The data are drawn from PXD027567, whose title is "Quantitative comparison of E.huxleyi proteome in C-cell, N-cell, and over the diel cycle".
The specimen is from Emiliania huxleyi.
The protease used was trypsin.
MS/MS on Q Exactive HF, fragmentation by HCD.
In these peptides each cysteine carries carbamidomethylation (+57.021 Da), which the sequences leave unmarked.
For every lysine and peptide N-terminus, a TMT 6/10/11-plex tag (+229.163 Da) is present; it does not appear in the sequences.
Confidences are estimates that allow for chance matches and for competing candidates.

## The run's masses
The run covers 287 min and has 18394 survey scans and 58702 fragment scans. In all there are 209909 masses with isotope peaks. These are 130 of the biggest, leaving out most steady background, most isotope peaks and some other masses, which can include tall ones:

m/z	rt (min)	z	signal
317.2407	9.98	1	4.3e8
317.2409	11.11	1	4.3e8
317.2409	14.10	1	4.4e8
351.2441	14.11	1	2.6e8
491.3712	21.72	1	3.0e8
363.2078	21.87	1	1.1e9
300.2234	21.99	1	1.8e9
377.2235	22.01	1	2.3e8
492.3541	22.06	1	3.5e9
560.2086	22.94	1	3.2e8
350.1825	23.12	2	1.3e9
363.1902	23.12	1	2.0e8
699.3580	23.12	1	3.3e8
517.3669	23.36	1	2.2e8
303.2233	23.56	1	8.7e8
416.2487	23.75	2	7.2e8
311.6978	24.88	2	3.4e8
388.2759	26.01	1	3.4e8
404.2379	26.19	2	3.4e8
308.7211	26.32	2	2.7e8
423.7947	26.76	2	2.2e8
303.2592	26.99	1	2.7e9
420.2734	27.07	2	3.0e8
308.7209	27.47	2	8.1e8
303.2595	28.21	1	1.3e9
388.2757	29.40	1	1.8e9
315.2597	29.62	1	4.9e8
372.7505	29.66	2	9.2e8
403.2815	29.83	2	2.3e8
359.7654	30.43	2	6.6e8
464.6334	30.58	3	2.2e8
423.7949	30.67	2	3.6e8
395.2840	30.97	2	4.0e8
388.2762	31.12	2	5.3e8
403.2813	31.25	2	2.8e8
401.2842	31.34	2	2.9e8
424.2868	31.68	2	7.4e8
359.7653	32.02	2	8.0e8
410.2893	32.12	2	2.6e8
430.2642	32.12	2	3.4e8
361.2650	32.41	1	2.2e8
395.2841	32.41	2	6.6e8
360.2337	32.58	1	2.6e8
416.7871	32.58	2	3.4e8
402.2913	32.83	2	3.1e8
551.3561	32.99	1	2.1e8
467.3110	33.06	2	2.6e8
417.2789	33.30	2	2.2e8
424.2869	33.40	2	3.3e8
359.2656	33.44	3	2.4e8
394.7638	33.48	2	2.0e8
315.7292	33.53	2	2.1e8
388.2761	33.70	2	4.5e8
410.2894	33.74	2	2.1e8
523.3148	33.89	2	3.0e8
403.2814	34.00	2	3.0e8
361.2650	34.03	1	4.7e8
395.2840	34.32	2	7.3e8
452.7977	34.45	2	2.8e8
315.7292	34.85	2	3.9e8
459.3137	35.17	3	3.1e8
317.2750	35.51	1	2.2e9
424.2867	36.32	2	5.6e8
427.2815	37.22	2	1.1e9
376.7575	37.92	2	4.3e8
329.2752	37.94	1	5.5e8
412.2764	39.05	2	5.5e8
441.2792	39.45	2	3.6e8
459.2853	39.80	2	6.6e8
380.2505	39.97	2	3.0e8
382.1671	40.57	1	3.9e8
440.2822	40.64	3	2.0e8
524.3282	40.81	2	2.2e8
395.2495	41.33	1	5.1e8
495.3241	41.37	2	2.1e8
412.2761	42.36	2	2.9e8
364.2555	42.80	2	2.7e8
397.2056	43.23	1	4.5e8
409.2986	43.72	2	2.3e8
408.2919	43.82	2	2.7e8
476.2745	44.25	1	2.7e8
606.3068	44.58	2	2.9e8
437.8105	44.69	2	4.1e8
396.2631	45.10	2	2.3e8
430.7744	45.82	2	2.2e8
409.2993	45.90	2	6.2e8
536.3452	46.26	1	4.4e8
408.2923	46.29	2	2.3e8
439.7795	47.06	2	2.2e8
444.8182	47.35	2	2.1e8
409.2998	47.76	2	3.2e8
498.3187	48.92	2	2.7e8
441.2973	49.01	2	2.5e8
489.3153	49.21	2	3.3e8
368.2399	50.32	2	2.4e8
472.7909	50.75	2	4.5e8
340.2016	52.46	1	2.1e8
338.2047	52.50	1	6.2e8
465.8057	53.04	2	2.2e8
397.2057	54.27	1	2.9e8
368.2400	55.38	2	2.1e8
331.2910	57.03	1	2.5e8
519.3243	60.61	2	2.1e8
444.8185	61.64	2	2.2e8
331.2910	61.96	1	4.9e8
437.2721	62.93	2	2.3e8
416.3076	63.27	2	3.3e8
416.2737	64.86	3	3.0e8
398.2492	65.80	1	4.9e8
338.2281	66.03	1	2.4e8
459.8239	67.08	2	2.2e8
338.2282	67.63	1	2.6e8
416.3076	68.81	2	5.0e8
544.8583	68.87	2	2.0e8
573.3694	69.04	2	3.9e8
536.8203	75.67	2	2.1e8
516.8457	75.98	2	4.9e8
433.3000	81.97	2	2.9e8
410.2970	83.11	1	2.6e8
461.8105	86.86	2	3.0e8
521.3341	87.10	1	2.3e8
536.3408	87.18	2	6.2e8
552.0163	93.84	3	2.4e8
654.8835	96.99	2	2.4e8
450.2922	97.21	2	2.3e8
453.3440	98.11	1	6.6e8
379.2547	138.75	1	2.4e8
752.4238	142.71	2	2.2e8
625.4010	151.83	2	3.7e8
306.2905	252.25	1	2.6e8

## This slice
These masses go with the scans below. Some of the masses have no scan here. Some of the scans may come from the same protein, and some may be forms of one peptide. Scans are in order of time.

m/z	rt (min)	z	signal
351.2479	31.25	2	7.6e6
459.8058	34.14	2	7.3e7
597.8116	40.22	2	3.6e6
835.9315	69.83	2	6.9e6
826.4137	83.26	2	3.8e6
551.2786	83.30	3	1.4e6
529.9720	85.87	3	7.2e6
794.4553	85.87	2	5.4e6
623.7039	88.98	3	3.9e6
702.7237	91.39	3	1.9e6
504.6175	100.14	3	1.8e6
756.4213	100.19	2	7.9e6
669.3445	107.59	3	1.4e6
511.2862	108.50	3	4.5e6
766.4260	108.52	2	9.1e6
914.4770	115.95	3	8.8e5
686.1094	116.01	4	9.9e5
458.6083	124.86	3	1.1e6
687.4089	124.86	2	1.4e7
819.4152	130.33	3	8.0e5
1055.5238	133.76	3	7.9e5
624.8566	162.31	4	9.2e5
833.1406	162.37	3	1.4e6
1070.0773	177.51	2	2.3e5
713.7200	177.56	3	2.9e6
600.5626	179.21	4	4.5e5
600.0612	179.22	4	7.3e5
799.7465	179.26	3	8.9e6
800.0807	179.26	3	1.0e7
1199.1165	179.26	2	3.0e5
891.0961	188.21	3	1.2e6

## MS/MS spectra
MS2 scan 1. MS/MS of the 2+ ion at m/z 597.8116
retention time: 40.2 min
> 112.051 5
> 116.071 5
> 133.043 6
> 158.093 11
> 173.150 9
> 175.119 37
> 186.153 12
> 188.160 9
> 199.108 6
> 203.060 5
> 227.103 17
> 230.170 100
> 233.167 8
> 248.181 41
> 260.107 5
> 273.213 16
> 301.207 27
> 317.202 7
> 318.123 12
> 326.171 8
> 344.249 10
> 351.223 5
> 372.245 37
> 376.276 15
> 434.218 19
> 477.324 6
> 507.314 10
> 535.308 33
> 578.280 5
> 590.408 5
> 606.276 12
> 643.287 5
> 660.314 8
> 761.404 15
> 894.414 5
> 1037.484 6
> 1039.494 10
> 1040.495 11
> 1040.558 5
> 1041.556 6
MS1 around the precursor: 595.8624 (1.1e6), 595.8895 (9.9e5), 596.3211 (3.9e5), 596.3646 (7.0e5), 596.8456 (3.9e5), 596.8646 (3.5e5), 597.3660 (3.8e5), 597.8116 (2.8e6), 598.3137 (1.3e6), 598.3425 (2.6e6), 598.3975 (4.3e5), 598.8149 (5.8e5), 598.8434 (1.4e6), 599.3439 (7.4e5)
Suggested sequence: AAYPEVCR
Certainty: 0.99
Protein: Uncharacterized protein (EMIHUDRAFT_447695, R1EIN3)
Annotated peaks: {"immonium C(cam)": 133.043, "y(1)-NH3+": 158.093, "y(1)+": 175.119, "int(PE-CO)": 199.108, "int(PE)": 227.103, "whole tag": 230.170, "int(VC)": 260.107, "a(1)+": 273.213, "b(1)+": 301.207, "y(2)-NH3+": 318.123, "int(PEV)": 326.171, "a(2)+": 344.249, "b(2)+": 372.245, "y(3)+": 434.218, "a(3)+": 507.314, "b(3)+": 535.308, "y(5)-NH3+": 643.287, "y(5)+": 660.314, "b(5)+": 761.404, "y(7)+": 894.414}

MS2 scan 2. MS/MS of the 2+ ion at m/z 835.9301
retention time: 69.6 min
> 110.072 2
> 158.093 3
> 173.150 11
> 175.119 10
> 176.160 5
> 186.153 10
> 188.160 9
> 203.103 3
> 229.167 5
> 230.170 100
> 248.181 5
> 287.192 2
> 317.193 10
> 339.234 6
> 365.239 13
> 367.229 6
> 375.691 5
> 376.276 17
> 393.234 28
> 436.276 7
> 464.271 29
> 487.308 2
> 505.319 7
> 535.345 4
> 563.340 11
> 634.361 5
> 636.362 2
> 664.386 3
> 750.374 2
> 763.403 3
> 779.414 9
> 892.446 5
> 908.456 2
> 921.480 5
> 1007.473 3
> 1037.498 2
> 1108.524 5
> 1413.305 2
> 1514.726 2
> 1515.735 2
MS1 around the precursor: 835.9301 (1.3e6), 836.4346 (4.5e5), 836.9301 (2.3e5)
Suggested sequence: YAVTDEEEEK
Certainty: 0.99
Protein: Uncharacterized protein (EMIHUDRAFT_447695, R1EIN3)
Annotated peaks: {"whole tag": 230.170, "a(1)+": 365.239, "y(1)+": 376.276, "b(1)+": 393.234, "a(2)+": 436.276, "b(2)+": 464.271, "y(2)-H2O+": 487.308, "y(2)+": 505.319, "a(3)+": 535.345, "b(3)+": 563.340, "y(3)+": 634.361, "b(4)+": 664.386, "y(4)+": 763.403, "b(5)+": 779.414, "y(5)+": 892.446, "b(6)+": 908.456, "y(6)+": 1007.473, "b(7)+": 1037.498, "y(7)+": 1108.524}

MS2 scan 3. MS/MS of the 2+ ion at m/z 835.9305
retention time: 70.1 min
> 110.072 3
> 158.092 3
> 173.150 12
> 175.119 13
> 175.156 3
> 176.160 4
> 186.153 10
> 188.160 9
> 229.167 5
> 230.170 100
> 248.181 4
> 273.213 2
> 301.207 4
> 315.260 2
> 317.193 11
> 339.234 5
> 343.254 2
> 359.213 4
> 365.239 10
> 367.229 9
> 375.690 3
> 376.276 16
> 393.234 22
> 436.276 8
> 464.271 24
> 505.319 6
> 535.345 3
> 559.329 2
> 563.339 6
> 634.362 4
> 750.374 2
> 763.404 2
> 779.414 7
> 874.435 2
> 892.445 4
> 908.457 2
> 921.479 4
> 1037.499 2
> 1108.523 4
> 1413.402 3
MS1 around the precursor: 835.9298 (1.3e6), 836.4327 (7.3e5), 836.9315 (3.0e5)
Same precursor as scan 2. The peaks in common include that scan's b(6)+, b(7)+, y(1)+, y(2)+, y(3)+, y(4)+, y(5)+ and y(7)+.
Suggested sequence: YAVTDEEEEK
Certainty: 0.99
Protein: Uncharacterized protein (EMIHUDRAFT_447695, R1EIN3)
Annotated peaks: {"whole tag": 230.170, "a(1)+": 365.239, "y(1)+": 376.276, "b(1)+": 393.234, "a(2)+": 436.276, "b(2)+": 464.271, "y(2)+": 505.319, "a(3)+": 535.345, "b(3)+": 563.339, "y(3)+": 634.362, "y(4)+": 763.404, "b(5)+": 779.414, "y(5)-H2O+": 874.435, "y(5)+": 892.445, "b(6)+": 908.457, "b(7)+": 1037.499, "y(7)+": 1108.523}

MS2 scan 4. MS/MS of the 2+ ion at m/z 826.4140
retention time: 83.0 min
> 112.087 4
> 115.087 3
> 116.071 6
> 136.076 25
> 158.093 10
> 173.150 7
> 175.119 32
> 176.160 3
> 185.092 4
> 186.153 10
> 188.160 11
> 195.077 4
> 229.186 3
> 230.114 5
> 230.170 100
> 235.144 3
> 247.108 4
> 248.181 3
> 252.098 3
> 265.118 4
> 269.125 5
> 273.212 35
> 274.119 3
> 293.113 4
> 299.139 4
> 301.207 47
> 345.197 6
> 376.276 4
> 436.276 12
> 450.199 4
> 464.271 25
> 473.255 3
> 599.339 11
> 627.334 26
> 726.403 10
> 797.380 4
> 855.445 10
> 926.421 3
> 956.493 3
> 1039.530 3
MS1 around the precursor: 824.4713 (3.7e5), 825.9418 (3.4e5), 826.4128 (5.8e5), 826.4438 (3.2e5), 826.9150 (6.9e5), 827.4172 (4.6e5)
Suggested sequence: AYYVETTQYER
Certainty: 0.99
Protein: Uncharacterized protein (EMIHUDRAFT_447695, R1EIN3)
Annotated peaks: {"immonium R-NH3": 112.087, "immonium Y": 136.076, "y(1)-NH3+": 158.093, "y(1)+": 175.119, "int(TQ)": 230.114, "whole tag": 230.170, "int(YE-CO)": 265.118, "a(1)+": 273.212, "int(YE)": 293.113, "b(1)+": 301.207, "a(2)+": 436.276, "y(3)-NH3+": 450.199, "b(2)+": 464.271, "a(3)+": 599.339, "b(3)+": 627.334, "b(4)+": 726.403, "y(6)+": 797.380, "b(5)+": 855.445, "y(7)+": 926.421, "b(6)+": 956.493, "b(7)-H2O+": 1039.530}

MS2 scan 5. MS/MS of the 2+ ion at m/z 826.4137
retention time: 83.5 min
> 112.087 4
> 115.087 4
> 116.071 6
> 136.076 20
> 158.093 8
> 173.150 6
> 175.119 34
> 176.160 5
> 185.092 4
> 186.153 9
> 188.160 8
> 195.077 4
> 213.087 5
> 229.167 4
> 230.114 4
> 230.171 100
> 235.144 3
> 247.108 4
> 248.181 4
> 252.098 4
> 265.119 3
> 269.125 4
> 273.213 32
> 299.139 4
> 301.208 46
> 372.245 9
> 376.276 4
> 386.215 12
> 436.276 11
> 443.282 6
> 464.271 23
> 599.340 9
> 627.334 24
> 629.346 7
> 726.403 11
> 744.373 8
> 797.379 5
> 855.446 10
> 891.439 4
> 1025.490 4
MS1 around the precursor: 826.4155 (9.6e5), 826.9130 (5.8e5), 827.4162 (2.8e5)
The same precursor as scan 4. Shared peaks include that scan's b(1)+, b(2)+, b(3)+, b(4)+, b(5)+, y(1)+ and y(6)+.
Suggested sequence: AYYVETTQYER
Certainty: 0.99
Protein: Uncharacterized protein (EMIHUDRAFT_447695, R1EIN3)
Annotated peaks: {"immonium R-NH3": 112.087, "immonium Y": 136.076, "y(1)-NH3+": 158.093, "y(1)+": 175.119, "int(TQ)": 230.114, "whole tag": 230.171, "a(1)+": 273.213, "b(1)+": 301.208, "a(2)+": 436.276, "b(2)+": 464.271, "a(3)+": 599.340, "b(3)+": 627.334, "b(4)+": 726.403, "y(6)+": 797.379, "b(5)+": 855.446, "y(8)+": 1025.490}

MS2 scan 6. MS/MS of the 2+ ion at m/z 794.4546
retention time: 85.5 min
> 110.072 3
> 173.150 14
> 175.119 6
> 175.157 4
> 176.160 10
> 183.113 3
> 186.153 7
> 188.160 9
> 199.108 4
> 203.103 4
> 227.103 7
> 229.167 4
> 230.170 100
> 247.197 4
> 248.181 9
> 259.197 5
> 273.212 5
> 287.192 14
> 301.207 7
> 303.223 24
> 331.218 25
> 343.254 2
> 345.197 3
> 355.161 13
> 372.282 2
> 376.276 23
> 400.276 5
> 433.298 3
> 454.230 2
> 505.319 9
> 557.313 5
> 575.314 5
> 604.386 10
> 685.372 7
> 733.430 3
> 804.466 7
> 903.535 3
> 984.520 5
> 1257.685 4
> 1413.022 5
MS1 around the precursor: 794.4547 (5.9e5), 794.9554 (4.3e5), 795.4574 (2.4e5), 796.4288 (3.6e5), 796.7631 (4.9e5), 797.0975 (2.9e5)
Suggested sequence: TPEQVAEVEK
Certainty: 0.99
Protein: Uncharacterized protein (EMIHUDRAFT_447695, R1EIN3)
Annotated peaks: {"whole tag": 230.170, "a(1)+": 303.223, "b(1)+": 331.218, "int(PEQ)": 355.161, "y(1)+": 376.276, "a(2)+": 400.276, "int(PEQV)": 454.230, "y(2)+": 505.319, "b(3)+": 557.313, "y(3)+": 604.386, "b(4)+": 685.372, "y(4)+": 733.430, "y(5)+": 804.466, "y(6)+": 903.535, "b(7)+": 984.520, "y(9)+": 1257.685}

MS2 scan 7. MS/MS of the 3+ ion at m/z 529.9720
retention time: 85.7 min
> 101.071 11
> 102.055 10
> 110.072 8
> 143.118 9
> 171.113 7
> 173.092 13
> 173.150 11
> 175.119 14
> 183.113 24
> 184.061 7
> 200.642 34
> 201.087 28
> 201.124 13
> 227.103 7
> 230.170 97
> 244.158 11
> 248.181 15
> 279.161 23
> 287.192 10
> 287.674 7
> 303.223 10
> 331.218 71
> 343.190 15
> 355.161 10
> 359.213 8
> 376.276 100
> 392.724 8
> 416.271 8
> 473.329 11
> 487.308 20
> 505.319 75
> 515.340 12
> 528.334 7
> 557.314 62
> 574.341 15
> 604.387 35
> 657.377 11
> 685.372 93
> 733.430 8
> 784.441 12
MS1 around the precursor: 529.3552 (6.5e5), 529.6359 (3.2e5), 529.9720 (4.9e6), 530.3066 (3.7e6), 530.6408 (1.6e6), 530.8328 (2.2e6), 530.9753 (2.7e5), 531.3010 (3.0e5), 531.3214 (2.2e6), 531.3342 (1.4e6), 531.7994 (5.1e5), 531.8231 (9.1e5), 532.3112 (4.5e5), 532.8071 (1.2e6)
The same neutral mass as scan 6, in a different charge state and at about the same time. Shared peaks include scan 6's b(1)+, b(3)+, b(4)+, y(1)+, y(2)+, y(3)+ and y(4)+.
Suggested sequence: TPEQVAEVEK
Certainty: 0.99
Protein: Uncharacterized protein (EMIHUDRAFT_447695, R1EIN3)
Annotated peaks: {"immonium Q": 101.071, "immonium E": 102.055, "int(VA-CO)": 143.118, "int(VA)": 171.113, "int(AE-CO)": 173.092, "int(AE)": 201.087, "int(PE)": 227.103, "whole tag": 230.170, "y(2)-H2O++": 244.158, "a(1)+": 303.223, "b(1)+": 331.218, "int(PEQ)": 355.161, "y(1)+": 376.276, "y(2)-H2O+": 487.308, "y(2)+": 505.319, "b(3)+": 557.314, "y(3)+": 604.387, "a(4)+": 657.377, "b(4)+": 685.372, "y(4)+": 733.430, "b(5)+": 784.441}

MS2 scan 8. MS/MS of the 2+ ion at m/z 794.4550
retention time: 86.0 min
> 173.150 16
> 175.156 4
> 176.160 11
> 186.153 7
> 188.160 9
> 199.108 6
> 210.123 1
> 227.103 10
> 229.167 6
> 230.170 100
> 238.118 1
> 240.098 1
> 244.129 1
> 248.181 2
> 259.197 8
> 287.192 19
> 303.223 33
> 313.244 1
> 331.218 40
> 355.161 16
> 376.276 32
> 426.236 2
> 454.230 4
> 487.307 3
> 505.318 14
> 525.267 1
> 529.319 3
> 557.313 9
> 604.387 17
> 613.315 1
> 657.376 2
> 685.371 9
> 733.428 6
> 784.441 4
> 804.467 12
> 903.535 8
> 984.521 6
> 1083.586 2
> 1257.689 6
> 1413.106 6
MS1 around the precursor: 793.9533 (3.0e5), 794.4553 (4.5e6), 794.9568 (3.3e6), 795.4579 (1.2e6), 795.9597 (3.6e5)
The same precursor as scan 6. The peaks in common include that scan's b(7)+, y(1)+, y(2)+, y(3)+, y(4)+, y(5)+, y(6)+ and y(9)+.
Suggested sequence: TPEQVAEVEK
Certainty: 0.99
Protein: Uncharacterized protein (EMIHUDRAFT_447695, R1EIN3)
Annotated peaks: {"int(PE-CO)": 199.108, "int(PE)": 227.103, "whole tag": 230.170, "a(1)+": 303.223, "b(1)+": 331.218, "int(PEQ)": 355.161, "y(1)+": 376.276, "int(PEQV)": 454.230, "y(2)-H2O+": 487.307, "y(2)+": 505.318, "int(PEQVA)": 525.267, "a(3)+": 529.319, "b(3)+": 557.313, "y(3)+": 604.387, "a(4)+": 657.376, "b(4)+": 685.371, "y(4)+": 733.428, "b(5)+": 784.441, "y(5)+": 804.467, "y(6)+": 903.535, "b(7)+": 984.521, "b(8)+": 1083.586, "y(9)+": 1257.689}

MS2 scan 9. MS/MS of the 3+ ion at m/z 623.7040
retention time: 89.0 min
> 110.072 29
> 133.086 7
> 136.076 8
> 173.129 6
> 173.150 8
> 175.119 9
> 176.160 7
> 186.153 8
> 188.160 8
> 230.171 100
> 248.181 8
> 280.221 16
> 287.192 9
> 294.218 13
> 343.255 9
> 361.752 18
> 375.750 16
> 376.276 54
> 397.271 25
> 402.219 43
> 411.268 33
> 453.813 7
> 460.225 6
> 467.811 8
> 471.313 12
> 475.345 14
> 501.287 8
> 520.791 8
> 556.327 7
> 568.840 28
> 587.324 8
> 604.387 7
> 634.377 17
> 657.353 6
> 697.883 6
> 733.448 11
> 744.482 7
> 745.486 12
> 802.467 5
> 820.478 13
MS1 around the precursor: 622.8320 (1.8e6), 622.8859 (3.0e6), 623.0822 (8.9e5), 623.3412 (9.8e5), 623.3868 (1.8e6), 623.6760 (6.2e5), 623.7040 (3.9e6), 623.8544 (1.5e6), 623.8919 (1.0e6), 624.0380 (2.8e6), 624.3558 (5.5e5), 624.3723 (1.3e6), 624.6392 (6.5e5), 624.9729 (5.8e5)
Suggested sequence: KYALSDEEVK
Certainty: 0.99
Protein: Uncharacterized protein (EMIHUDRAFT_447695, R1EIN3)
Annotated peaks: {"immonium Y": 136.076, "whole tag": 230.171, "b(1)++": 294.218, "b(2)++": 375.750, "y(1)+": 376.276, "b(3)++": 411.268, "b(4)++": 467.811, "y(2)+": 475.345, "b(6)++": 568.840, "y(3)+": 604.387, "b(8)++": 697.883}

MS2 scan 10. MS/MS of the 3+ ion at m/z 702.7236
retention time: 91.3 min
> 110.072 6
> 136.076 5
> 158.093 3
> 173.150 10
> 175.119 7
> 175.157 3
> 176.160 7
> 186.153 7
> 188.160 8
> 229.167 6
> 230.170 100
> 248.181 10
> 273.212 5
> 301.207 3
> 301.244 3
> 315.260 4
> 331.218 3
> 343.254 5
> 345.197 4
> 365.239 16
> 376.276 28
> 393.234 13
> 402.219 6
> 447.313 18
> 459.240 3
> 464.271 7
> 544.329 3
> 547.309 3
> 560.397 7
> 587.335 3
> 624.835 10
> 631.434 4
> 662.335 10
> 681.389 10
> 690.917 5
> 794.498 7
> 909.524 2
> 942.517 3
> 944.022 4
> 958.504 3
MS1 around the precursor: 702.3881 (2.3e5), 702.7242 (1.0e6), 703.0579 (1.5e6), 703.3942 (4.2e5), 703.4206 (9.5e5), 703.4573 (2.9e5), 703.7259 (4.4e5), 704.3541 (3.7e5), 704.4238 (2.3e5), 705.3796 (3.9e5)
Suggested sequence: YAM(+15.99)DNKDYALAK
Certainty: 0.99
Protein: Uncharacterized protein (EMIHUDRAFT_447695, R1EIN3)
Annotated peaks: {"immonium Y": 136.076, "whole tag": 230.170, "a(1)+": 365.239, "y(1)+": 376.276, "b(1)+": 393.234, "y(2)+": 447.313, "b(2)+": 464.271, "b(3)-CH4SO+": 547.309, "y(3)+": 560.397, "int(DNK)": 587.335, "y(4)+": 631.434, "b(4)-CH4SO+": 662.335, "p-CH4SO+++": 681.389, "y(8)++": 690.917, "y(5)+": 794.498, "y(6)+": 909.524}

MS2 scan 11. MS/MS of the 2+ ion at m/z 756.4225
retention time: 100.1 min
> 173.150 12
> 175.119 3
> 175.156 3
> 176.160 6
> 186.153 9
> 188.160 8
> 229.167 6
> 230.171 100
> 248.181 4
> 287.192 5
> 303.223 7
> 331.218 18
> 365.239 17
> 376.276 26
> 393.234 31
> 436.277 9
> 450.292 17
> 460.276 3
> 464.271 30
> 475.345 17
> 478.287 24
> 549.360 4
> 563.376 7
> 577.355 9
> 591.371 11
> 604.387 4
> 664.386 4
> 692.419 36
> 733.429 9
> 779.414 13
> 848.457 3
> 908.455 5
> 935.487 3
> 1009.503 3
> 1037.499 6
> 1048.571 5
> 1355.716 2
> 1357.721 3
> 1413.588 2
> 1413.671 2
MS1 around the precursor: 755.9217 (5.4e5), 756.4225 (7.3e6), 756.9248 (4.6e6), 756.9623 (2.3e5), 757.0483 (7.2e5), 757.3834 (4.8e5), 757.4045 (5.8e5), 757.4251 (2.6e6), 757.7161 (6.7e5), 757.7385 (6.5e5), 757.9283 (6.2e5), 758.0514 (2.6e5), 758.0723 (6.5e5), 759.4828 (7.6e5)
Relative to scan 9, the neutral mass is about 357.26 Da lighter. The peaks in common include scan 9's y(1)+, y(2)+ and y(3)+.
Suggested sequence: YALSDEEVK
Certainty: 0.99
Protein: Uncharacterized protein (EMIHUDRAFT_447695, R1EIN3)
Annotated peaks: {"whole tag": 230.171, "a(1)+": 365.239, "y(1)+": 376.276, "b(1)+": 393.234, "a(2)+": 436.277, "b(2)+": 464.271, "y(2)+": 475.345, "a(3)+": 549.360, "b(3)+": 577.355, "y(3)+": 604.387, "b(4)+": 664.386, "y(4)+": 733.429, "b(5)+": 779.414, "y(5)+": 848.457, "b(6)+": 908.455, "y(6)+": 935.487, "a(7)+": 1009.503, "b(7)+": 1037.499, "y(7)+": 1048.571}

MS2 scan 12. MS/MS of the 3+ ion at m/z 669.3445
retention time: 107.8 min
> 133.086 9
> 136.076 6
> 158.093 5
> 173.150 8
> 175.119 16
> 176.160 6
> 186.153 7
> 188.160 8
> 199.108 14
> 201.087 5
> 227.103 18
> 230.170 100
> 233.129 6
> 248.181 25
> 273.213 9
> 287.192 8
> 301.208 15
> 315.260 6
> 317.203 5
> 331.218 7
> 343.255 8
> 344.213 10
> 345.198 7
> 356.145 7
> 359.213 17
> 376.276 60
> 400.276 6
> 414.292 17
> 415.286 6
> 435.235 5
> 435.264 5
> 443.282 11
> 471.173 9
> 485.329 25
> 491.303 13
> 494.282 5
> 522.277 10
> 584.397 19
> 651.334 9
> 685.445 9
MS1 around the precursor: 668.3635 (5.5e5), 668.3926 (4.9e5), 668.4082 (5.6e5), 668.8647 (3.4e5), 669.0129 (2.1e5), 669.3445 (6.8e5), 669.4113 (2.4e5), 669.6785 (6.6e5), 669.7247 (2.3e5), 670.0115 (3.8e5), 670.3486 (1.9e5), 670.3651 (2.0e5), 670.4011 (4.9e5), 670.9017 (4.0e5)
Suggested sequence: ALAVTPEEDAECDK
Certainty: 0.98
Protein: Uncharacterized protein (EMIHUDRAFT_447695, R1EIN3)
Annotated peaks: {"whole tag": 230.170, "a(1)+": 273.213, "b(1)+": 301.208, "int(PEE)": 356.145, "y(1)+": 376.276, "b(2)+": 414.292, "int(PEED)": 471.173, "b(3)+": 485.329, "y(2)+": 491.303, "b(4)+": 584.397, "y(3)+": 651.334, "b(5)+": 685.445}

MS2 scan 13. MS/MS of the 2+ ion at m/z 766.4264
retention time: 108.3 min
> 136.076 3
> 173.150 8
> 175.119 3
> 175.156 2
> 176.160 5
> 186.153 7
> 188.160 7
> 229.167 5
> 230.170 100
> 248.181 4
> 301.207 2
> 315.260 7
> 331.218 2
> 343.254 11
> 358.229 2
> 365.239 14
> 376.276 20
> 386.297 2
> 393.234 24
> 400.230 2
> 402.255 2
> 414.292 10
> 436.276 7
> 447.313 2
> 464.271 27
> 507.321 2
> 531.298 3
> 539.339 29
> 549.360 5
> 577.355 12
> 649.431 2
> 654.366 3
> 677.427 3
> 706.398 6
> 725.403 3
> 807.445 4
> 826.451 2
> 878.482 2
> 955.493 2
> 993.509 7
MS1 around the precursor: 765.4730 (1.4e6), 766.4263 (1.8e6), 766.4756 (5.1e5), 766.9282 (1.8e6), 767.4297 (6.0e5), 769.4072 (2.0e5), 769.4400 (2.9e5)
Suggested sequence: YAIETADYK
Certainty: 0.99
Protein: Uncharacterized protein (EMIHUDRAFT_447695, R1EIN3)
Annotated peaks: {"immonium Y": 136.076, "whole tag": 230.170, "a(1)+": 365.239, "y(1)+": 376.276, "b(1)+": 393.234, "a(2)+": 436.276, "b(2)+": 464.271, "y(2)+": 539.339, "a(3)+": 549.360, "b(3)+": 577.355, "y(3)+": 654.366, "b(4)+": 706.398, "y(4)+": 725.403, "b(5)+": 807.445, "y(5)+": 826.451, "b(6)+": 878.482, "y(6)+": 955.493, "b(7)+": 993.509}

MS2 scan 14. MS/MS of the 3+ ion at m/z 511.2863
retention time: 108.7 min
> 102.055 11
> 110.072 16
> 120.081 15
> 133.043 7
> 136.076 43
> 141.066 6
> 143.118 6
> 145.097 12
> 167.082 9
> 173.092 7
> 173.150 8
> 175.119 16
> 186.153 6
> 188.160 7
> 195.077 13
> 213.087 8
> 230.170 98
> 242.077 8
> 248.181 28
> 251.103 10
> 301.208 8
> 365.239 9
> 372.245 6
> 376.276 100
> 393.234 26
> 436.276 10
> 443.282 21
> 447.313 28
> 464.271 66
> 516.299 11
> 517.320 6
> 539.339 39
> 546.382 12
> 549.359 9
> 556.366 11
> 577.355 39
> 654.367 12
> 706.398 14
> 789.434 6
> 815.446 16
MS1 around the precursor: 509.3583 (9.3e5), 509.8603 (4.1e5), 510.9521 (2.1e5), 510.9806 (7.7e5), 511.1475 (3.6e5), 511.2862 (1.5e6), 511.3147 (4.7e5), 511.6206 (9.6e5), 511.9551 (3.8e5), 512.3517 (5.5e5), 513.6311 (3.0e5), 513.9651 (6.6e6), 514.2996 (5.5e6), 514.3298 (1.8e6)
The same neutral mass as scan 13, in a different charge state and at about the same time. Recurring here: scan 13's b(1)+, b(2)+, b(3)+, b(4)+, y(1)+, y(2)+ and y(3)+.
Suggested sequence: YAIETADYK
Certainty: 0.99
Protein: Uncharacterized protein (EMIHUDRAFT_447695, R1EIN3)
Annotated peaks: {"immonium E": 102.055, "immonium Y": 136.076, "int(TA-CO)": 145.097, "int(TA)": 173.092, "whole tag": 230.170, "a(1)+": 365.239, "y(1)+": 376.276, "b(1)+": 393.234, "a(2)+": 436.276, "b(2)+": 464.271, "y(2)+": 539.339, "a(3)+": 549.359, "b(3)+": 577.355, "y(3)+": 654.367, "b(4)+": 706.398, "b(5)-H2O+": 789.434}

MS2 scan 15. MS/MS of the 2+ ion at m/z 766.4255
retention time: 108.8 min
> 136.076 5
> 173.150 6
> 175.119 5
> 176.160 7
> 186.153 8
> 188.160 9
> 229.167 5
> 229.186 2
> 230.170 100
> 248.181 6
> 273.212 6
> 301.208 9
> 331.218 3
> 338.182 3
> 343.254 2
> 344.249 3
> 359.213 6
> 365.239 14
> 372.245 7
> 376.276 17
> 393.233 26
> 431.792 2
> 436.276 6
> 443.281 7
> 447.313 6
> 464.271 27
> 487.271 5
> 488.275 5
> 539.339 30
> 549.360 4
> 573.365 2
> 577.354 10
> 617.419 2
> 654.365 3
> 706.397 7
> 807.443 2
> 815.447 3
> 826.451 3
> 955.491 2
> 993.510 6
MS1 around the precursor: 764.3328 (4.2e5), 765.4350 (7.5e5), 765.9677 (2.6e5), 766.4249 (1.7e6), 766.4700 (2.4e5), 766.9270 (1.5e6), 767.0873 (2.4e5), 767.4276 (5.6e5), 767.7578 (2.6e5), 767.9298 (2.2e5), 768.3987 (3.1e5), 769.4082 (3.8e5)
The same neutral mass as scan 14, at another charge and at about the same time. Shared peaks include scan 14's b(1)+, b(2)+, b(3)+, b(4)+, y(1)+, y(2)+ and y(3)+.
Suggested sequence: YAIETADYK
Certainty: 0.99
Protein: Uncharacterized protein (EMIHUDRAFT_447695, R1EIN3)
Annotated peaks: {"immonium Y": 136.076, "whole tag": 230.170, "a(1)+": 365.239, "y(1)+": 376.276, "b(1)+": 393.233, "a(2)+": 436.276, "b(2)+": 464.271, "y(2)+": 539.339, "a(3)+": 549.360, "b(3)+": 577.354, "y(3)+": 654.365, "b(4)+": 706.397, "b(5)+": 807.443, "y(5)+": 826.451, "y(6)+": 955.491, "b(7)+": 993.510}

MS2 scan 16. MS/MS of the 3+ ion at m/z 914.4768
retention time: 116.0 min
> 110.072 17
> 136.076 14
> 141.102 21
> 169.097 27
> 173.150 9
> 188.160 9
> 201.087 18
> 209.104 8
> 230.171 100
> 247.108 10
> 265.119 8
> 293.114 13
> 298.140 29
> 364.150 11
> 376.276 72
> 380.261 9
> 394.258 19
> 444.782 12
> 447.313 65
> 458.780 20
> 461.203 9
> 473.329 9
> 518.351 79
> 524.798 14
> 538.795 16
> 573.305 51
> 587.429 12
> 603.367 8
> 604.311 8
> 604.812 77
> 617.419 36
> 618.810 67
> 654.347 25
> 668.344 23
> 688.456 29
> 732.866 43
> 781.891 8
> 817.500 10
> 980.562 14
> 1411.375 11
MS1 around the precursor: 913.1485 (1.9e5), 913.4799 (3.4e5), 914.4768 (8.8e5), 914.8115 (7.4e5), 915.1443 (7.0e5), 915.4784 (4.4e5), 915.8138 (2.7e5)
Suggested sequence: KAEECCVEPAEYEAVAAK
Certainty: 0.99
Protein: Uncharacterized protein (EMIHUDRAFT_447695, R1EIN3)
Annotated peaks: {"immonium Y": 136.076, "int(PA-CO)": 141.102, "int(PA)": 169.097, "int(AE)": 201.087, "whole tag": 230.171, "int(EY-CO)": 265.119, "int(EY)": 293.114, "int(EPA)": 298.140, "int(AEY)": 364.150, "y(1)+": 376.276, "b(3)++": 394.258, "y(2)+": 447.313, "b(4)++": 458.780, "int(PAEY)": 461.203, "y(3)+": 518.351, "b(5)++": 538.795, "b(1)+": 587.429, "y(4)+": 617.419, "b(6)++": 618.810, "b(7)++": 668.344, "y(5)+": 688.456, "b(8)++": 732.866, "y(6)+": 817.500, "y(7)+": 980.562}

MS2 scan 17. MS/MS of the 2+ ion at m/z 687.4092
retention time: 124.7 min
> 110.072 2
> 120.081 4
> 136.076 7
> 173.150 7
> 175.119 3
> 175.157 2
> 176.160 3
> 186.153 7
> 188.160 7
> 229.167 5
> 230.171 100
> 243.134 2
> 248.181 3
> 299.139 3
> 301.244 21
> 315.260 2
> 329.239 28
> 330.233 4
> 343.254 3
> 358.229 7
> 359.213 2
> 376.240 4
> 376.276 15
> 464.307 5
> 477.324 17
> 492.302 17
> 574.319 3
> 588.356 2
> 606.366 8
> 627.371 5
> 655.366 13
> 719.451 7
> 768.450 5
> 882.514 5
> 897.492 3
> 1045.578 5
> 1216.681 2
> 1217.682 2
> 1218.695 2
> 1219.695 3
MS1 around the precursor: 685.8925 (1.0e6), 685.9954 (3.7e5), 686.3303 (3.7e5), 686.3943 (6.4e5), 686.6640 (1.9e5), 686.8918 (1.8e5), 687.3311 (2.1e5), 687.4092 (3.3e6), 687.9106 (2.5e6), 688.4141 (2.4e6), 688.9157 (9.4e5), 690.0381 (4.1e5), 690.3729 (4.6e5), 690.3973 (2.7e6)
Suggested sequence: VYYLETK
Certainty: 0.99
Protein: Uncharacterized protein (EMIHUDRAFT_447695, R1EIN3)
Annotated peaks: {"immonium Y": 136.076, "whole tag": 230.171, "int(LE)": 243.134, "a(1)+": 301.244, "b(1)+": 329.239, "y(1)+": 376.276, "a(2)+": 464.307, "y(2)+": 477.324, "b(2)+": 492.302, "y(3)-H2O+": 588.356, "y(3)+": 606.366, "a(3)+": 627.371, "b(3)+": 655.366, "y(4)+": 719.451, "b(4)+": 768.450, "y(5)+": 882.514, "b(5)+": 897.492, "y(6)+": 1045.578}

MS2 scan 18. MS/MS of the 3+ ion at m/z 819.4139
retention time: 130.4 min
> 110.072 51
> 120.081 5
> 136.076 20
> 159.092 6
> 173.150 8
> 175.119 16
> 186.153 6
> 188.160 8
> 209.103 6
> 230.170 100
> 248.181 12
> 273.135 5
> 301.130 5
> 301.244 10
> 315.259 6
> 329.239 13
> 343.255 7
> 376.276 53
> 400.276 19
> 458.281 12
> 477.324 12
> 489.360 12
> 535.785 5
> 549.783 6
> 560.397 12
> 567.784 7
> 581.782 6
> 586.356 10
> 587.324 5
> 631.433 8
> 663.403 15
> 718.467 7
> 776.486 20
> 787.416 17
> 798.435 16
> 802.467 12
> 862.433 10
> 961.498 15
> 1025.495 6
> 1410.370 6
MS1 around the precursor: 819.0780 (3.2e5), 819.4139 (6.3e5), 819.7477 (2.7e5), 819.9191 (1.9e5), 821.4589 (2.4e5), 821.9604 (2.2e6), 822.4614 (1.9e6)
Suggested sequence: VAWM(+15.99)EYHAACGDTSAALK isolated at M+1
Certainty: 0.99
Protein: Uncharacterized protein (EMIHUDRAFT_447695, R1EIN3)
Annotated peaks: {"immonium H": 110.072, "immonium Y": 136.076, "immonium W": 159.092, "int(HA)": 209.103, "whole tag": 230.170, "int(YH-CO)": 273.135, "int(YH)": 301.130, "a(1)+": 301.244, "b(1)+": 329.239, "y(1)+": 376.276, "b(2)+": 400.276, "y(2)+": 489.360, "y(3)+": 560.397, "y(9)-NH3++": 567.784, "b(7)++": 581.782, "b(3)+": 586.356, "y(4)+": 631.433, "y(5)+": 718.467, "b(5)-CH4SO+": 798.435, "b(5)+": 862.433, "b(6)-CH4SO+": 961.498, "b(6)+": 1025.495}

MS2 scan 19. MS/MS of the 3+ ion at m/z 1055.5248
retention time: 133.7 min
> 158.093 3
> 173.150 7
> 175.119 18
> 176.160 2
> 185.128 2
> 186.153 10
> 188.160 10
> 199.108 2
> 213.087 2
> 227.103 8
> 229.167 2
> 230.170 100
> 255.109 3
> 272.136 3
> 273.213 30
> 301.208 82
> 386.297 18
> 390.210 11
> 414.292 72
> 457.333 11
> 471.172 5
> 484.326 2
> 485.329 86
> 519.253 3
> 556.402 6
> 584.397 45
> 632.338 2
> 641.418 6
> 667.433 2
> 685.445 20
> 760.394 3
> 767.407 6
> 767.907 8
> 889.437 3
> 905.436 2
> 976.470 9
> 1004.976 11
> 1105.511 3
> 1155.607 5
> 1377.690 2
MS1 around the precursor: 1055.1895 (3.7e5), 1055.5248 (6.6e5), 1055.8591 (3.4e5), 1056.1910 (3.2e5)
Suggested sequence: ALAVTPEEDAECDKAESEQLETNR isolated at M+1
Certainty: 0.99
Protein: Uncharacterized protein (EMIHUDRAFT_447695, R1EIN3)
Annotated peaks: {"y(1)-NH3+": 158.093, "y(1)+": 175.119, "int(LA)": 185.128, "int(TP)": 199.108, "int(PE)": 227.103, "whole tag": 230.170, "y(2)-NH3+": 272.136, "a(1)+": 273.213, "b(1)+": 301.208, "a(2)+": 386.297, "y(3)+": 390.210, "b(2)+": 414.292, "a(3)+": 457.333, "int(PEED)": 471.172, "b(3)+": 485.329, "y(4)+": 519.253, "a(4)+": 556.402, "b(4)+": 584.397, "y(5)+": 632.338, "b(5)-H2O+": 667.433, "b(5)+": 685.445, "y(6)+": 760.394, "y(11)++": 767.407, "y(11)++ 13C": 767.907, "y(7)+": 889.437, "y(8)+": 976.470, "y(15)++": 1004.976, "y(9)+": 1105.511, "b(9)+": 1155.607}

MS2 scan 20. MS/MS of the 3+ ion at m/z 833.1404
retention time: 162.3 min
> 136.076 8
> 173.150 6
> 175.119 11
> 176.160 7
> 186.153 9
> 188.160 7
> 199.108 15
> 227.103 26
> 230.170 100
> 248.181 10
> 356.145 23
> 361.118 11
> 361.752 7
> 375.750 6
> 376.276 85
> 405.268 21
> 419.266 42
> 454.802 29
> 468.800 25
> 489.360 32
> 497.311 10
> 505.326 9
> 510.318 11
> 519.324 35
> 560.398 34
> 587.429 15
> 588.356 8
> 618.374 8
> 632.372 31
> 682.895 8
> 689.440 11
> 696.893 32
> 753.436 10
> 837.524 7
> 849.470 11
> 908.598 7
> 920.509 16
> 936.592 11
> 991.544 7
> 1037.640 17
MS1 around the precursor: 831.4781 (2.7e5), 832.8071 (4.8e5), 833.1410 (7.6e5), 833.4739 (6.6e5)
Suggested sequence: KYSVTPEELAACEALK isolated at M+1
Certainty: 0.99
Protein: Uncharacterized protein (EMIHUDRAFT_447695, R1EIN3)
Annotated peaks: {"immonium Y": 136.076, "int(TP)": 199.108, "int(PE)": 227.103, "whole tag": 230.170, "int(PEE)": 356.145, "int(ACE)": 361.118, "b(2)++": 375.750, "y(1)+": 376.276, "b(3)++": 419.266, "b(4)++": 468.800, "y(2)+": 489.360, "b(5)-H2O++": 510.318, "b(5)++": 519.324, "y(3)+": 560.398, "b(1)+": 587.429, "b(7)++": 632.372, "y(4)+": 689.440, "b(8)++": 696.893, "b(9)++": 753.436, "b(3)+": 837.524, "y(5)+": 849.470, "a(4)+": 908.598, "y(6)+": 920.509, "b(4)+": 936.592, "y(7)+": 991.544, "b(5)+": 1037.640}

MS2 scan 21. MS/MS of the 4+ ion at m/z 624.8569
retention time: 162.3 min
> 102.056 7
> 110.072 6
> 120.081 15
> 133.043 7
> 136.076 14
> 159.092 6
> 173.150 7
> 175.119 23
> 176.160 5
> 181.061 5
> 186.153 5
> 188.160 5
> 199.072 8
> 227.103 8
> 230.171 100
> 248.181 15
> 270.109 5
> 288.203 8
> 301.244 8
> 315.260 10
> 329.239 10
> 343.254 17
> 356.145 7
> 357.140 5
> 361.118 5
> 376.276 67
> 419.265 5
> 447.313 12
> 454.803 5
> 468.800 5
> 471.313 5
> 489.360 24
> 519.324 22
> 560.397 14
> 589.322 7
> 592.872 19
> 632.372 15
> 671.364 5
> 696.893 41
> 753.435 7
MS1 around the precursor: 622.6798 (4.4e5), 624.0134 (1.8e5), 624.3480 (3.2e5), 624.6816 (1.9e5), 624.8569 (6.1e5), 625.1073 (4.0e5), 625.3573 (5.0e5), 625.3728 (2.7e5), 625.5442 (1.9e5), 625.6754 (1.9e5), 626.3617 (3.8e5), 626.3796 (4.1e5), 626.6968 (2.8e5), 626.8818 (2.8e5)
Suggested sequence: KYSVTPEELAACEALK
Certainty: 0.99
Protein: Uncharacterized protein (EMIHUDRAFT_447695, R1EIN3)
Annotated peaks: {"immonium E": 102.056, "immonium C(cam)": 133.043, "immonium Y": 136.076, "whole tag": 230.171, "int(PEE)": 356.145, "int(ACE)": 361.118, "y(1)+": 376.276, "b(3)++": 419.265, "b(4)++": 468.800, "y(2)+": 489.360, "b(5)++": 519.324, "y(3)+": 560.397, "b(7)++": 632.372, "b(8)++": 696.893, "b(9)++": 753.435}

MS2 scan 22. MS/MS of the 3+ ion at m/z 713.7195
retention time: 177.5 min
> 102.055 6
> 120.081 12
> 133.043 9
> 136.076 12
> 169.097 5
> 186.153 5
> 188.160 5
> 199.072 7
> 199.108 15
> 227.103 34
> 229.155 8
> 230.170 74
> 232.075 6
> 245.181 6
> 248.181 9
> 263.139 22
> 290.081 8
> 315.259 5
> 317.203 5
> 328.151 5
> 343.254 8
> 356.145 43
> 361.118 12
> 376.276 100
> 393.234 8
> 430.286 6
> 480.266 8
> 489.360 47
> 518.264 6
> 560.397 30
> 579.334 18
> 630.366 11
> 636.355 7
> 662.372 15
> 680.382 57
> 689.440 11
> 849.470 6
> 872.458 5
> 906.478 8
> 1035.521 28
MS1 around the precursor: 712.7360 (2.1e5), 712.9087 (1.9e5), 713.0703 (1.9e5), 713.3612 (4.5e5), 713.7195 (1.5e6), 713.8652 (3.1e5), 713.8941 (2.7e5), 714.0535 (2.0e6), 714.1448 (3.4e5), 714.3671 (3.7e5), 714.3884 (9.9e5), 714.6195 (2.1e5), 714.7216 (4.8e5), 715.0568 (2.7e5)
Relative to scan 21, this peptide measures about 357.26 Da lighter. Recurring here: scan 21's y(1)+, y(2)+ and y(3)+.
Suggested sequence: YSVTPEELAACEALK
Certainty: 0.99
Protein: Uncharacterized protein (EMIHUDRAFT_447695, R1EIN3)
Annotated peaks: {"immonium E": 102.055, "immonium C(cam)": 133.043, "immonium Y": 136.076, "int(TP)": 199.108, "int(PE)": 227.103, "whole tag": 230.170, "int(AC)": 232.075, "y(2)++": 245.181, "int(CE)": 290.081, "int(TPE)": 328.151, "int(PEE)": 356.145, "int(ACE)": 361.118, "y(1)+": 376.276, "b(1)+": 393.234, "b(2)+": 480.266, "y(2)+": 489.360, "y(3)+": 560.397, "b(3)+": 579.334, "b(4)-H2O+": 662.372, "b(4)+": 680.382, "y(4)+": 689.440, "y(5)+": 849.470, "b(6)+": 906.478, "b(7)+": 1035.521}

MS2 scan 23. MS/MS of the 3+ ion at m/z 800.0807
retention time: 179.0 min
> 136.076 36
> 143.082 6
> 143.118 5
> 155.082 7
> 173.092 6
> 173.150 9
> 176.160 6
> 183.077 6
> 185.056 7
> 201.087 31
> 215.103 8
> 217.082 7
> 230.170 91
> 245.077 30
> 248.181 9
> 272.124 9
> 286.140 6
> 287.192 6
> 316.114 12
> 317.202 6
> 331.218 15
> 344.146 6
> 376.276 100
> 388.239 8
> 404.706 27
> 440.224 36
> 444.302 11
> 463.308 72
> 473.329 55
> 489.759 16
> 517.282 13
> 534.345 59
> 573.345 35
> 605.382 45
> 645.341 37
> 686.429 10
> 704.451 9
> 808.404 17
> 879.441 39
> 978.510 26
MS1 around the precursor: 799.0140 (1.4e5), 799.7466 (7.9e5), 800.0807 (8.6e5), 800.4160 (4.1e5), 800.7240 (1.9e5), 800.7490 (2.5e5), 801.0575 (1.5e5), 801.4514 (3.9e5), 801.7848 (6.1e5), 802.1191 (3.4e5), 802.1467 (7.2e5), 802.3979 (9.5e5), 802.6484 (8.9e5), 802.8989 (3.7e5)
Suggested sequence: SAEQYAVDEAEAAEVAASK isolated at M+1
Certainty: 0.99
Protein: Uncharacterized protein (EMIHUDRAFT_447695, R1EIN3)
Annotated peaks: {"immonium Y": 136.076, "int(AA)": 143.082, "int(AE-CO)": 173.092, "int(AE-H2O)": 183.077, "int(AE)": 201.087, "int(VD)": 215.103, "int(DE-CO)": 217.082, "whole tag": 230.170, "int(DE)": 245.077, "int(AEA)": 272.124, "int(AVD)": 286.140, "int(DEA)": 316.114, "b(1)+": 317.202, "int(VDE)": 344.146, "y(1)+": 376.276, "b(2)+": 388.239, "y(2)+": 463.308, "b(3)+": 517.282, "y(3)+": 534.345, "y(4)+": 605.382, "b(4)+": 645.341, "y(5)+": 704.451, "b(5)+": 808.404, "b(6)+": 879.441, "b(7)+": 978.510}

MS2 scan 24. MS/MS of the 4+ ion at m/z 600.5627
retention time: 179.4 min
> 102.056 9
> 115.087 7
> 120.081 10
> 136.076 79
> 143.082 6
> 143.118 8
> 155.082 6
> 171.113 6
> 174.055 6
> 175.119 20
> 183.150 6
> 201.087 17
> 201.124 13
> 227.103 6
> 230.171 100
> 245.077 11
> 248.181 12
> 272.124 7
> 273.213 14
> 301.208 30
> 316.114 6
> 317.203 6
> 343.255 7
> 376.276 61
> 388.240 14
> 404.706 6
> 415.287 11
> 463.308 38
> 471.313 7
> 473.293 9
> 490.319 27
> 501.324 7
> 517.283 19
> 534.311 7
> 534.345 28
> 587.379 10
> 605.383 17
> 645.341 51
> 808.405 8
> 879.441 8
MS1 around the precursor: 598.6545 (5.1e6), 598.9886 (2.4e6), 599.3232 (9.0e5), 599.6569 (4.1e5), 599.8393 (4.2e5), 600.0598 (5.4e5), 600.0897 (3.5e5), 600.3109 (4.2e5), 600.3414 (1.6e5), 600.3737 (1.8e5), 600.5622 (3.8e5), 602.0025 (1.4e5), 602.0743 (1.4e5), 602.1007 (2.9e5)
Suggested sequence: SAEQYAVDEAEAAEVAASK isolated at M+2
Certainty: 0.99
Protein: Uncharacterized protein (EMIHUDRAFT_447695, R1EIN3)
Annotated peaks: {"immonium E": 102.056, "int(AA-CO)": 115.087, "immonium Y": 136.076, "int(AA)": 143.082, "int(AV-CO)": 143.118, "int(AV)": 171.113, "int(AE)": 201.087, "whole tag": 230.171, "int(DE)": 245.077, "int(AEA)": 272.124, "int(DEA)": 316.114, "b(1)+": 317.203, "y(1)+": 376.276, "b(2)+": 388.240, "y(2)+": 463.308, "b(3)+": 517.283, "y(3)+": 534.345, "y(4)+": 605.383, "b(4)+": 645.341, "b(5)+": 808.405, "b(6)+": 879.441}

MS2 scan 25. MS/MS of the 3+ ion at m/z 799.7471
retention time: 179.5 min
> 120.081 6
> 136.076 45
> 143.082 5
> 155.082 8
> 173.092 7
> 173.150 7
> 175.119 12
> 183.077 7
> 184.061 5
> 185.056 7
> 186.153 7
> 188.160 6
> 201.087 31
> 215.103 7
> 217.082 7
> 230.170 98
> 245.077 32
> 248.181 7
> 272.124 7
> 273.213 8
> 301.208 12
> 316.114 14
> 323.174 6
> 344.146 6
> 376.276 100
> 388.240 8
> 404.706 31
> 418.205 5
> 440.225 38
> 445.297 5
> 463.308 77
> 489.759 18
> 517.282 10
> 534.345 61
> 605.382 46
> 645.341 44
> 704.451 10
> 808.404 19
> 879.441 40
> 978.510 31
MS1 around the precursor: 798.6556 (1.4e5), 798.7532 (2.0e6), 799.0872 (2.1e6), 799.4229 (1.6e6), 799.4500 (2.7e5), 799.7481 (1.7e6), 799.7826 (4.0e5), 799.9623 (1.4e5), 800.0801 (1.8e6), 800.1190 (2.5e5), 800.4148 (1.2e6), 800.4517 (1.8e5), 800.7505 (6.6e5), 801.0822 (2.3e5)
Suggested sequence: SAEQYAVDEAEAAEVAASK
Certainty: 0.98
Protein: Uncharacterized protein (EMIHUDRAFT_447695, R1EIN3)
Annotated peaks: {"immonium Y": 136.076, "int(AA)": 143.082, "int(AE-CO)": 173.092, "int(AE-H2O)": 183.077, "int(AE)": 201.087, "int(VD)": 215.103, "int(DE-CO)": 217.082, "whole tag": 230.170, "int(DE)": 245.077, "int(AEA)": 272.124, "int(DEA)": 316.114, "int(VDE)": 344.146, "y(1)+": 376.276, "b(2)+": 388.240, "y(2)-H2O+": 445.297, "y(2)+": 463.308, "b(3)+": 517.282, "y(3)+": 534.345, "y(4)+": 605.382, "b(4)+": 645.341, "y(5)+": 704.451, "b(5)+": 808.404, "b(6)+": 879.441, "b(7)+": 978.510}

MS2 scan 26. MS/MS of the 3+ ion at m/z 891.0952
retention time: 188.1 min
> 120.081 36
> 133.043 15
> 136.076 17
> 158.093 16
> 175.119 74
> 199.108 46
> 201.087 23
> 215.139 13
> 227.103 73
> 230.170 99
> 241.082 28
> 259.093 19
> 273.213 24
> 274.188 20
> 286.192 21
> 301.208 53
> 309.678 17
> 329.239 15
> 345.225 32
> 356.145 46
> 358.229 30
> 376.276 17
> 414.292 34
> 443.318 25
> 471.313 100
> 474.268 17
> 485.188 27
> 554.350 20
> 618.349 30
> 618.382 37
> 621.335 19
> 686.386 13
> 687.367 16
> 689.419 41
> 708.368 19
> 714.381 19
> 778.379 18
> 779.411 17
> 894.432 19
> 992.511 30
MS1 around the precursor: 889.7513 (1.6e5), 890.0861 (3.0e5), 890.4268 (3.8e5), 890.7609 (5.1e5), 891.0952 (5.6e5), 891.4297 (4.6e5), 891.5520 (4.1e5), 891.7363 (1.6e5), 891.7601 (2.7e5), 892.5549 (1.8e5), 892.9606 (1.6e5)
Suggested sequence: AIGM(+15.99)CITPEEEAEVDASFEAVR isolated at M+2
Certainty: 0.99
Protein: Uncharacterized protein (EMIHUDRAFT_447695, R1EIN3)
Annotated peaks: {"immonium F": 120.081, "immonium C(cam)": 133.043, "y(1)-NH3+": 158.093, "y(1)+": 175.119, "int(TP)": 199.108, "int(EA)": 201.087, "int(IT)": 215.139, "int(PE)": 227.103, "whole tag": 230.170, "int(EE-H2O)": 241.082, "int(EE)": 259.093, "a(1)+": 273.213, "y(2)+": 274.188, "b(1)+": 301.208, "y(3)+": 345.225, "int(PEE)": 356.145, "b(2)+": 414.292, "a(3)+": 443.318, "b(3)+": 471.313, "y(4)+": 474.268, "int(PEEE)": 485.188, "b(4)-CH4SO+": 554.350, "b(4)+": 618.349, "y(5)+": 621.335, "y(6)+": 708.368, "b(5)-CH4SO+": 714.381, "b(5)+": 778.379, "y(7)+": 779.411, "y(8)+": 894.432, "b(7)+": 992.511}

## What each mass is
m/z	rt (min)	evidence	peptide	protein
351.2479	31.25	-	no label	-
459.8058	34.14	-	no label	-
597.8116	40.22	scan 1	AAYPEVCR	Uncharacterized protein (R1EIN3)
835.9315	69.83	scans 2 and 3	YAVTDEEEEK	Uncharacterized protein (R1EIN3)
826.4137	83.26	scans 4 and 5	AYYVETTQYER	Uncharacterized protein (R1EIN3)
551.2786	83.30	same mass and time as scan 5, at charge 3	AYYVETTQYER	Uncharacterized protein (R1EIN3)
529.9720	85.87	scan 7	TPEQVAEVEK	Uncharacterized protein (R1EIN3)
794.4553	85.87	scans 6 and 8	TPEQVAEVEK	Uncharacterized protein (R1EIN3)
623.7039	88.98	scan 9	KYALSDEEVK	Uncharacterized protein (R1EIN3)
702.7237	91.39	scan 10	YAM(+15.99)DNKDYALAK	Uncharacterized protein (R1EIN3)
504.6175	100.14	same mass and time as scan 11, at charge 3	YALSDEEVK	Uncharacterized protein (R1EIN3)
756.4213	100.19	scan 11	YALSDEEVK	Uncharacterized protein (R1EIN3)
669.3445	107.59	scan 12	ALAVTPEEDAECDK	Uncharacterized protein (R1EIN3)
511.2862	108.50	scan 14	YAIETADYK	Uncharacterized protein (R1EIN3)
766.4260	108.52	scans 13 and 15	YAIETADYK	Uncharacterized protein (R1EIN3)
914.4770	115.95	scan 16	KAEECCVEPAEYEAVAAK	Uncharacterized protein (R1EIN3)
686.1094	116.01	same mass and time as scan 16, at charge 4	KAEECCVEPAEYEAVAAK	Uncharacterized protein (R1EIN3)
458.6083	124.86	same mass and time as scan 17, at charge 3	VYYLETK	Uncharacterized protein (R1EIN3)
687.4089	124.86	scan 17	VYYLETK	Uncharacterized protein (R1EIN3)
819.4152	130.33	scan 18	VAWM(+15.99)EYHAACGDTSAALK isolated at M+1	Uncharacterized protein (R1EIN3)
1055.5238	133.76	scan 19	ALAVTPEEDAECDKAESEQLETNR isolated at M+1	Uncharacterized protein (R1EIN3)
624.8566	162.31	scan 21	KYSVTPEELAACEALK	Uncharacterized protein (R1EIN3)
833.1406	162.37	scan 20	KYSVTPEELAACEALK isolated at M+1	Uncharacterized protein (R1EIN3)
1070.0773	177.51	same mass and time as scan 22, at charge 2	YSVTPEELAACEALK	Uncharacterized protein (R1EIN3)
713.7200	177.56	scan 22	YSVTPEELAACEALK	Uncharacterized protein (R1EIN3)
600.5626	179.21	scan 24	SAEQYAVDEAEAAEVAASK isolated at M+2	Uncharacterized protein (R1EIN3)
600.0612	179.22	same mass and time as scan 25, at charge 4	SAEQYAVDEAEAAEVAASK	Uncharacterized protein (R1EIN3)
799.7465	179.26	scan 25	SAEQYAVDEAEAAEVAASK	Uncharacterized protein (R1EIN3)
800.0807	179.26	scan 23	SAEQYAVDEAEAAEVAASK isolated at M+1	Uncharacterized protein (R1EIN3)
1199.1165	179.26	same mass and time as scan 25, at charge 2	SAEQYAVDEAEAAEVAASK	Uncharacterized protein (R1EIN3)
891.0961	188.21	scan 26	AIGM(+15.99)CITPEEEAEVDASFEAVR isolated at M+2	Uncharacterized protein (R1EIN3)

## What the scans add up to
- Scans 1, 2, 3, 4, 5, 6, 7, 8, 9, 10, 11, 12, 13, 14, 15, 16, 17, 18, 19, 20, 21, 22, 23, 24, 25 and 26: 17 peptides of Uncharacterized protein (EMIHUDRAFT_447695, R1EIN3). These scans cover residues 74-83, 90-117, 145-162, 173-208, 213-219, 268-300, 318-327, 359-382 and 457-484 of its 484 residues.